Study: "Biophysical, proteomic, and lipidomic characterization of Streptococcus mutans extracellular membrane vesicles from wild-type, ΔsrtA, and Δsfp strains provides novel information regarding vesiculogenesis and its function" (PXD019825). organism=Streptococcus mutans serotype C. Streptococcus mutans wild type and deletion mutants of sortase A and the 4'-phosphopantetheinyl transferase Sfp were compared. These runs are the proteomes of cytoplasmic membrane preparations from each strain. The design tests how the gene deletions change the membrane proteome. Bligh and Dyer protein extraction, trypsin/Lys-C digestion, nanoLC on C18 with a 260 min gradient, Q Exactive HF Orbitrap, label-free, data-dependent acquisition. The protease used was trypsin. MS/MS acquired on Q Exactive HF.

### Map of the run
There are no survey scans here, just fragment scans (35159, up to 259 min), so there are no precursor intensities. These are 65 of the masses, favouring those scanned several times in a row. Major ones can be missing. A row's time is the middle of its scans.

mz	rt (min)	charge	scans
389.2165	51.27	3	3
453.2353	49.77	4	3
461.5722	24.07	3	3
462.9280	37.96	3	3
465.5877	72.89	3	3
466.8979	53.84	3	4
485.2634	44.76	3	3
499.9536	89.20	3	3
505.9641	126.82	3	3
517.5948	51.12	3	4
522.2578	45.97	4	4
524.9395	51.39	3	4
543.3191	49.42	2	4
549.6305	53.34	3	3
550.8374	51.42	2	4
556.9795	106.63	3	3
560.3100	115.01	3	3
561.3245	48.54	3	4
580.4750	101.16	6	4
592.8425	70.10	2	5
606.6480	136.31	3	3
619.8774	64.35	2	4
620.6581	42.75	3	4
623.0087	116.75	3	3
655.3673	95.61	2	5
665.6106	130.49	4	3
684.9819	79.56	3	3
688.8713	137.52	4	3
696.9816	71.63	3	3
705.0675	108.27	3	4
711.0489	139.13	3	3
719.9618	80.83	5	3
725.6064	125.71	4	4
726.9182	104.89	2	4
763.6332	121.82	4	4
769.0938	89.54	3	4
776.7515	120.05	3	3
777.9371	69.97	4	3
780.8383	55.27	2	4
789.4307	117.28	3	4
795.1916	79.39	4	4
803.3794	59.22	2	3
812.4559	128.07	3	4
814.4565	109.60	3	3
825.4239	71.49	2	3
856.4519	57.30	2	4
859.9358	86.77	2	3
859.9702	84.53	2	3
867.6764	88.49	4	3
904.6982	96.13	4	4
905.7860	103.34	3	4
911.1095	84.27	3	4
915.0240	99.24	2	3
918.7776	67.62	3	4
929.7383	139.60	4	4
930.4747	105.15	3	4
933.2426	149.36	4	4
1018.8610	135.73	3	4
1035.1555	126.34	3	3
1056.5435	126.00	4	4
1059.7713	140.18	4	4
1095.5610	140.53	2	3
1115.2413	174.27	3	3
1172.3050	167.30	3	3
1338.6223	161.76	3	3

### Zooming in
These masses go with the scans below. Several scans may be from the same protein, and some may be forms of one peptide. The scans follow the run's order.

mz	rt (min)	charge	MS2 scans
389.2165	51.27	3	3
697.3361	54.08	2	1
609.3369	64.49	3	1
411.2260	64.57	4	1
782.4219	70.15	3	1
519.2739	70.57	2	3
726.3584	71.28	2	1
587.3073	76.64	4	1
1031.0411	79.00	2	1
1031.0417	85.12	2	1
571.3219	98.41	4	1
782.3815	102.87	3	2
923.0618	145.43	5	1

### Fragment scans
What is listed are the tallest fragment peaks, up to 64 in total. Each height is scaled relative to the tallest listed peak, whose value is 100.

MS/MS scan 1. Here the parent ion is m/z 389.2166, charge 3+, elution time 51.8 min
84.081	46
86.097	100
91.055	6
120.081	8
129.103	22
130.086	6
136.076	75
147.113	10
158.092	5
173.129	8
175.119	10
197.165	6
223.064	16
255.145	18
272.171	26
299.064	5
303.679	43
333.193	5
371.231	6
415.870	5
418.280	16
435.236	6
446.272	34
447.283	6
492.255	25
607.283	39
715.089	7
Candidate sequences: {"KGFLLDGYPR": "99%"}
Assigned peaks:
  84.081 imm(K-NH3)
  86.097 imm(L/I)
  120.081 imm(F)
  136.076 imm(Y)
  158.092 y1-NH3
  175.119 y1
  255.145 y2-NH3
  272.171 y2
  333.193 b3
  418.280 a4
  435.236 y3
  446.272 b4
  492.255 y4
  607.283 y5

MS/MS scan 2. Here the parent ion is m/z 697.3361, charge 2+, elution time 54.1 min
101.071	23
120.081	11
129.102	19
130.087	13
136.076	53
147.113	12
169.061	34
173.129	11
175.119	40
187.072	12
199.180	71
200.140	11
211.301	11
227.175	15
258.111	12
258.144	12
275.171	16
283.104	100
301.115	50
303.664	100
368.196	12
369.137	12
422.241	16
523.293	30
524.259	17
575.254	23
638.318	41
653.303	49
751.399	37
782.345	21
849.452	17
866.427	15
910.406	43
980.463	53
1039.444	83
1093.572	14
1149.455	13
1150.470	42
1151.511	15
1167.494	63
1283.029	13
Candidate sequences: {"EGNLNDLDTFQK": "99%"}
Assigned peaks:
  101.071 imm(Q)
  120.081 imm(F)
  129.102 y1-H2O
  130.087 y1-NH3
  147.113 y1
  169.061 b2-H2O
  187.072 b2
  258.144 y2-NH3
  275.171 y2
  283.104 b3-H2O
  301.115 b3
  422.241 y3
  523.293 y4
  638.318 y5
  751.399 y6
  866.427 y7
  980.463 y8
  1093.572 y9

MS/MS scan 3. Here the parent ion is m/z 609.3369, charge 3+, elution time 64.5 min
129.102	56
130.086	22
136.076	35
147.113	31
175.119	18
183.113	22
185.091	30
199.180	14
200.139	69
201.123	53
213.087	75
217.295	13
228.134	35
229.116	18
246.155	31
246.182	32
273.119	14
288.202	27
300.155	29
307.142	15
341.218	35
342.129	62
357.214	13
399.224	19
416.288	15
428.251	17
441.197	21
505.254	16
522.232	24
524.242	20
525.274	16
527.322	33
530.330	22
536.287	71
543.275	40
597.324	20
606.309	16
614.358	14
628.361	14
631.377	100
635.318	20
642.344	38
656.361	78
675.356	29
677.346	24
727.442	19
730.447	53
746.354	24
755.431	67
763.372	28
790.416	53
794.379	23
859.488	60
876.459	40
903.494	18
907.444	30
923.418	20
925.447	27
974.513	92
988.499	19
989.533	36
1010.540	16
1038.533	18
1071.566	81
Candidate sequences: {"IDKGELVPDEVTNGIVK": "99%"}
Assigned peaks:
  129.102 y1-H2O
  130.086 y1-NH3
  147.113 y1
  185.091 int. PD-CO
  201.123 a2
  213.087 int. PD
  229.116 b2
  246.182 y2
  273.119 int. TNG
  300.155 int. GEL
  342.129 int. PDE
  357.214 b3
  399.224 int. GELV
  416.288 y4
  428.251 int. KGEL
  441.197 int. VPDE
  530.330 y5
  536.287 y10²⁺
  543.275 b5
  631.377 y6
  656.361 b6
  730.447 y7
  755.431 b7
  859.488 y8
  974.513 y9
  1071.566 y10

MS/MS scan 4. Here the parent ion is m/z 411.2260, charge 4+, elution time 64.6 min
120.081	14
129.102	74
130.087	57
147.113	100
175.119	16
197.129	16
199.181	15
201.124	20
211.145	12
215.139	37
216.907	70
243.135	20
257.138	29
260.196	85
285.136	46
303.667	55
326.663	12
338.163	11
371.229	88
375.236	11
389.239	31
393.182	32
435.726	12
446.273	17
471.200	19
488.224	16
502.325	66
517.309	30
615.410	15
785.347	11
Candidate sequences: {"HFADKADIELLEIK": "99%"}
Assigned peaks:
  120.081 imm(F)
  129.102 y1-H2O
  130.087 y1-NH3
  147.113 y1
  215.139 int. IE-CO
  243.135 int. IE
  257.138 a2
  260.196 y2
  285.136 b2
  326.663 b6-H2O²⁺
  338.163 b3-H2O
  371.229 y3-H2O
  389.239 y3
  393.182 b7²⁺
  471.200 b4
  502.325 y4
  615.410 y5
  785.347 b7

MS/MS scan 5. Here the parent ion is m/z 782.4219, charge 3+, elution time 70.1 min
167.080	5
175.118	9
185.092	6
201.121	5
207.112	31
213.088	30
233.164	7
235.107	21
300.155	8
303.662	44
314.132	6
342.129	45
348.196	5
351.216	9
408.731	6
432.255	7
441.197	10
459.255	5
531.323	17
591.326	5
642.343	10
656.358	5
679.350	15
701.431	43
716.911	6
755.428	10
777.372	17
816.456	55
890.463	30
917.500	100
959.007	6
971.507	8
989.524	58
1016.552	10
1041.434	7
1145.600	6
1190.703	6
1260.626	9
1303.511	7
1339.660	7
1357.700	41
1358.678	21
Candidate sequences: {"SFIDKGELVPDEVTNGIVKER": "90%"}
Assigned peaks:
  175.118 y1
  207.112 a2
  235.107 b2
  300.155 int. GEL
  342.129 int. PDE
  348.196 b3
  351.216 y6²⁺
  432.255 y3
  441.197 int. VPDE
  531.323 y4
  701.431 y6
  777.372 b7
  890.463 b8
  971.507 b9-H2O
  989.524 b9
  1339.660 y12-NH3

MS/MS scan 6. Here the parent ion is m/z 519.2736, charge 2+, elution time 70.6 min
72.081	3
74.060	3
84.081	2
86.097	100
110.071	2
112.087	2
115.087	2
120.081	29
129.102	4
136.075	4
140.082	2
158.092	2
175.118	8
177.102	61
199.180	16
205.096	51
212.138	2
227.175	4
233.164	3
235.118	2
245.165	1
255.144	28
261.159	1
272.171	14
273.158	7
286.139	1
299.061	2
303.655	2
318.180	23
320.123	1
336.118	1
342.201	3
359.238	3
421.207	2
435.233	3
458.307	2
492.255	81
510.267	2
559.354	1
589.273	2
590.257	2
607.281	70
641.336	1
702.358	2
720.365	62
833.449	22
Against scan 1, this peptide measures about 128.10 Da lighter. The peaks in common include that scan's y1, y2, y3, y4 and y5. Shifted by that mass: scan 1's b3 to 205.096 (b2 here), b4 to 318.180 (b3 here).
Candidate sequences: {"GFLLDGYPR": "99%"}
Assigned peaks:
  86.097 imm(L/I)
  112.087 imm(R-NH3)
  120.081 imm(F)
  136.075 imm(Y)
  158.092 y1-NH3
  175.118 y1
  177.102 a2
  199.180 int. LL-CO
  205.096 b2
  227.175 int. LL
  233.164 int. FL-CO
  255.144 y2-NH3
  261.159 int. FL
  272.171 y2
  286.139 int. LDG
  318.180 b3
  336.118 int. DGY
  342.201 int. LLD
  435.233 y3
  492.255 y4
  510.267 prec-H2O²⁺
  589.273 y5-H2O
  590.257 y5-NH3
  607.281 y5
  702.358 y6-H2O
  720.365 y6
  833.449 y7

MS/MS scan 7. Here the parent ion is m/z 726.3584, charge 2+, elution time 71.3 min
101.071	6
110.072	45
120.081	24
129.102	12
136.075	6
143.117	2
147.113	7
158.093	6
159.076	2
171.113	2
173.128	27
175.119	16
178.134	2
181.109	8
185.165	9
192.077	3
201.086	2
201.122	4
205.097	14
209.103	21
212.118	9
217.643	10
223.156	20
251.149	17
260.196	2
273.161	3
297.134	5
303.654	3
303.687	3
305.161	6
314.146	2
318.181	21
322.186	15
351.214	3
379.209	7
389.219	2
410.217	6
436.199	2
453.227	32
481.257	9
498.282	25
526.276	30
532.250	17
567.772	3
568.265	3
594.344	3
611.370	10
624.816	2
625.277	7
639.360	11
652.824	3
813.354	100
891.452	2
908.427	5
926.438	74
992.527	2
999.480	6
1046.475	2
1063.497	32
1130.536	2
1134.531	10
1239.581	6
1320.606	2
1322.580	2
Candidate sequences: {"FGLAHISTGDMFR": "99%"}
Assigned peaks:
  110.072 imm(H)
  120.081 imm(F)
  143.117 int. GL-CO
  158.093 y1-NH3
  159.076 int. TG
  171.113 int. GL
  173.128 int. IS-CO
  175.119 y1
  181.109 int. AH-CO
  201.122 int. IS
  205.097 b2
  209.103 int. AH
  223.156 int. HI-CO
  251.149 int. HI
  305.161 y2-NH3
  318.181 b3
  322.186 y2
  379.209 int. GLAH
  389.219 b4
  436.199 y3-NH3
  453.227 y3
  498.282 a5
  526.276 b5
  532.250 y9²⁺
  567.772 y10²⁺
  625.277 y5
  639.360 b6
  652.824 y12²⁺
  813.354 y7
  908.427 y8-H2O
  926.438 y8
  999.480 b10
  1046.475 y9-NH3
  1063.497 y9
  1130.536 b11
  1134.531 y10

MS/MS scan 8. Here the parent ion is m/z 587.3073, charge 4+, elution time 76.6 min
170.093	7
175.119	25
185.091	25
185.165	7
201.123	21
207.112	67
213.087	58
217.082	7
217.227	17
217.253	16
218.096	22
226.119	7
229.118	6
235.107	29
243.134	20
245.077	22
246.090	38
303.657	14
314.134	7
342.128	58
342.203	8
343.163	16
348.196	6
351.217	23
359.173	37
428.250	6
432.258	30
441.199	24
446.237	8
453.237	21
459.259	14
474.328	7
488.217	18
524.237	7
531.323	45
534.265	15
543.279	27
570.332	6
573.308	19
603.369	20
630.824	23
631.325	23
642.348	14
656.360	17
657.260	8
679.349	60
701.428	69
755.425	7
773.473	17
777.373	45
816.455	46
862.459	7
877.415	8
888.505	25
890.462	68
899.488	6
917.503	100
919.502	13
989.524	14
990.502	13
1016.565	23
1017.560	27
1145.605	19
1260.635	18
Relative to scan 5, this peptide measures about 0.96 Da heavier. Shared peaks include that scan's b7, b8, b9, y1, y3, y4, y6 and y6²⁺.
Candidate sequences: {"SFIDKGELVPDEVTN[+0.9840]GIVKER": "99%"}
Assigned peaks:
  175.119 y1
  185.091 int. PD-CO
  201.123 int. VT
  207.112 a2
  213.087 int. PD
  217.082 int. TN[+0.9840]
  229.118 int. ID
  235.107 b2
  243.134 int. EL
  245.077 int. DE
  342.128 int. PDE
  342.203 int. ELV
  348.196 b3
  351.217 y6²⁺
  428.250 int. KGEL
  432.258 y3
  441.199 int. VPDE
  453.237 y12³⁺
  459.259 y8²⁺
  531.323 y4
  573.308 y10²⁺
  630.824 y11²⁺
  631.325 y11²⁺ iso1
  679.349 y12²⁺
  701.428 y6
  777.373 b7
  816.455 y7
  862.459 a8
  890.462 b8
  899.488 y8-H2O
  917.503 y8
  989.524 b9
  1016.565 y9
  1017.560 y9 iso1
  1145.605 y10
  1260.635 y11

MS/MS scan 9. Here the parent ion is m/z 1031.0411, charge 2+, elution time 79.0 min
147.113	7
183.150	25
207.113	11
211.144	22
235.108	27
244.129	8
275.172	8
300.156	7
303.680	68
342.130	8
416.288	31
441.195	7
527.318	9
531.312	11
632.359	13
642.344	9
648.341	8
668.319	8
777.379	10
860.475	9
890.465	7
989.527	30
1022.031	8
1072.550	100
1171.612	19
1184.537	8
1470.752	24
Relative to scan 8, the neutral mass is about 285.13 Da lighter. The peaks in common include that scan's b2, b7, b8 and b9. Shifted by that mass: that scan's y6 to 416.288 (y4 here), y7 to 531.312 (y5 here), y8 to 632.359 (y6 here), y10 to 860.475 (y8 here).
Candidate sequences: {"SFIDKGELVPDEVTN[+0.9840]GIVK": "99%"}
Assigned peaks:
  147.113 y1
  207.113 a2
  235.108 b2
  244.129 int. DK
  300.156 int. GEL
  342.130 int. PDE
  416.288 y4
  441.195 int. VPDE
  531.312 y5
  632.359 y6
  648.341 b6
  777.379 b7
  860.475 y8
  890.465 b8
  989.527 b9
  1022.031 prec-H2O²⁺
  1072.550 y10
  1171.612 y11
  1470.752 y14

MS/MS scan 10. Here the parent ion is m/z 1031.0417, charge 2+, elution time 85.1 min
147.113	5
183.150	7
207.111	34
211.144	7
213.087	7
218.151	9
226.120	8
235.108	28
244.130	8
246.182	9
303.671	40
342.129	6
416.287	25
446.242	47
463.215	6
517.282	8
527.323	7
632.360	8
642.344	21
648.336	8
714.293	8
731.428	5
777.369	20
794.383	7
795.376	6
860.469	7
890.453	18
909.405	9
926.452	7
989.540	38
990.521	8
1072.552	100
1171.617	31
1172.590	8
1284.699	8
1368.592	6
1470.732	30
The same precursor as scan 9, but 6 min later. The peaks in common include that scan's b8, b9, y1, y4, y6, y8, y10 and y11.
Candidate sequences: {"SFIDKGELVPDEVTN[+0.9840]GIVK": "98%"}
Assigned peaks:
  147.113 y1
  207.111 a2
  213.087 int. PD
  235.108 b2
  244.130 int. DK
  246.182 y2
  342.129 int. PDE
  416.287 y4
  463.215 b4
  632.360 y6
  648.336 b6
  731.428 y7
  777.369 b7
  860.469 y8
  890.453 b8
  989.540 b9
  1072.552 y10
  1171.617 y11
  1284.699 y12

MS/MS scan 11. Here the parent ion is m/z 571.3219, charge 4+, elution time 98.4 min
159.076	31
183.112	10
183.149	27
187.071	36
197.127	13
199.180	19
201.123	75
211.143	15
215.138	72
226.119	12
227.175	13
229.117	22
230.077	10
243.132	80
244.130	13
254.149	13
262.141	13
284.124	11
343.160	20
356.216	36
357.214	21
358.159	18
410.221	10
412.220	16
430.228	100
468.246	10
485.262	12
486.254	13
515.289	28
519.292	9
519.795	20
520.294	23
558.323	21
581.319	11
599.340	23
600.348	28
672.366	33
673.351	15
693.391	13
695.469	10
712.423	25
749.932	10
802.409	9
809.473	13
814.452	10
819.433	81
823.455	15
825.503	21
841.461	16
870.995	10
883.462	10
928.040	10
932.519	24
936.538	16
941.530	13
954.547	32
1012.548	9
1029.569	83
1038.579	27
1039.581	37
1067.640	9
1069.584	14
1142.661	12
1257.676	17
Candidate sequences: {"ADIELLEIKDIPIFNKPADK": "99%"}
Assigned peaks:
  159.076 a2
  183.149 int. IP-CO
  187.071 b2
  199.180 int. LL-CO
  201.123 int. DI-CO
  211.143 int. IP
  215.138 int. IE-CO
  227.175 int. LL
  229.117 int. DI
  243.132 int. IE
  244.130 y2-H2O
  262.141 y2
  284.124 int. PAD
  356.216 int. IEL
  357.214 int. IKD
  358.159 int. DIE
  410.221 y7²⁺
  412.220 y4-H2O
  430.228 y4
  485.262 int. ELLE
  486.254 int. EIKD
  515.289 y9²⁺
  558.323 y5
  600.348 int. PIFNK
  672.366 y6
  693.391 y12²⁺
  749.932 y13²⁺
  802.409 y7-NH3
  814.452 y14²⁺
  819.433 y7
  870.995 y15²⁺
  932.519 y8
  1012.548 y9-NH3
  1029.569 y9
  1142.661 y10
  1257.676 y11

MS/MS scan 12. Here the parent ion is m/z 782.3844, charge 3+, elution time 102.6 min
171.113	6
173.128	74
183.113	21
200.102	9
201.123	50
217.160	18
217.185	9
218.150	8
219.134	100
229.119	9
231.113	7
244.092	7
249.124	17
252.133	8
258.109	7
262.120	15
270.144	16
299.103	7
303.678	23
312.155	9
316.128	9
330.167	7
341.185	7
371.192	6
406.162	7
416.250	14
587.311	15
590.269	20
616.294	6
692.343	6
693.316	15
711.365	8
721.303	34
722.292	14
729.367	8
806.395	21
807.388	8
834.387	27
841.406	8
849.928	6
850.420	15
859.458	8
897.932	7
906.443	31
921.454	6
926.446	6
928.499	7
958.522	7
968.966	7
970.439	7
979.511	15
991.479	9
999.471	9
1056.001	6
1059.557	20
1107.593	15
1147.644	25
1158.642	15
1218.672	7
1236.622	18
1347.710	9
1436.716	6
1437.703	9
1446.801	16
Candidate sequences: {"LSSAQELLHKEAENFNWESL": "90%"}
Assigned peaks:
  173.128 a2
  183.113 b2-H2O
  201.123 b2
  219.134 y2
  270.144 b3-H2O
  330.167 y3-H2O
  341.185 b4-H2O
  371.192 int. QEL
  616.294 b6
  711.365 b7-H2O
  729.367 b7
  897.932 b16-NH3²⁺
  906.443 b16²⁺
  921.454 y15-NH3²⁺
  979.511 b9
  999.471 b17²⁺
  1107.593 b10
  1436.716 b13

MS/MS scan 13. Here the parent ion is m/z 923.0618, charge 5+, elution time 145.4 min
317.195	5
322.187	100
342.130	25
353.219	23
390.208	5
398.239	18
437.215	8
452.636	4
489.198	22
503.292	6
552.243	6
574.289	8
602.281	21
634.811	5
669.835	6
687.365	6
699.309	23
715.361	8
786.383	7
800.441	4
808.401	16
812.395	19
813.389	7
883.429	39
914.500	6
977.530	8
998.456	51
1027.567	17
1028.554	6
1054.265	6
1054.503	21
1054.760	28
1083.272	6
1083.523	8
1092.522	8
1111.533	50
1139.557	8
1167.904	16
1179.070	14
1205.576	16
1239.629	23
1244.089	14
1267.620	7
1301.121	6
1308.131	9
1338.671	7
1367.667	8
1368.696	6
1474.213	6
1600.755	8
Candidate sequences: {"ANVLPDEFLLSHSLQAFDKEGNLNDLDTFQKLDAIFDDFR": "90%"}
Assigned peaks:
  322.187 y2
  342.130 int. PDE
  398.239 b4
  437.215 y3
  489.198 int. PDEF
  552.243 y4
  602.281 int. PDEFL
  699.309 y5
  715.361 int. PDEFLL
  786.383 y20³⁺
  808.401 y13²⁺
  812.395 y6
  883.429 y7
  998.456 y8
  1092.522 y28³⁺
  1111.533 y9
  1179.070 y20²⁺
  1239.629 y10
  1474.213 y25²⁺

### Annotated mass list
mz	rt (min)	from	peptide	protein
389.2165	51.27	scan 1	KGFLLDGYPR	adk
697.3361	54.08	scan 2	EGNLNDLDTFQK	NAD(P)H-dependent oxidoreductase (A0AAX1K3X4)
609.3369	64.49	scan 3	IDKGELVPDEVTNGIVK	adk
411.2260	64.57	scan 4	HFADKADIELLEIK	NAD(P)H-dependent oxidoreductase (A0AAX1K3X4)
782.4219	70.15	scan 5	SFIDKGELVPDEVTNGIVKER	adk
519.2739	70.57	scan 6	GFLLDGYPR	adk
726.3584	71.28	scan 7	FGLAHISTGDMFR	adk
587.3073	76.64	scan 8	SFIDKGELVPDEVTN[+0.9840]GIVKER	adk
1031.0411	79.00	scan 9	SFIDKGELVPDEVTN[+0.9840]GIVK	adk
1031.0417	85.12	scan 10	SFIDKGELVPDEVTN[+0.9840]GIVK	adk
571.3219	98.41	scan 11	ADIELLEIKDIPIFNKPADK	NAD(P)H-dependent oxidoreductase (A0AAX1K3X4)
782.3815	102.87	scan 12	LSSAQELLHKEAENFNWESL	NAD(P)H-dependent oxidoreductase (A0AAX1K3X4)
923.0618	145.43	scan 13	ANVLPDEFLLSHSLQAFDKEGNLNDLDTFQKLDAIFDDFR	NAD(P)H-dependent oxidoreductase (A0AAX1K3X4)

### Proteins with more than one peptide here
- Scans 1, 3, 5, 6, 7, 8, 9 and 10: 6 peptides of Adenylate kinase (adk, Q8DS33). These scans cover residues 24-36, 51-71 and 80-89 of its 212 residues.
- Scans 2, 4, 11, 12 and 13: 5 peptides of NAD(P)H-dependent oxidoreductase (IGS65_002800, A0AAX1K3X4). These scans cover residues 26-50, 133-172 and 181-200 of its 200 residues.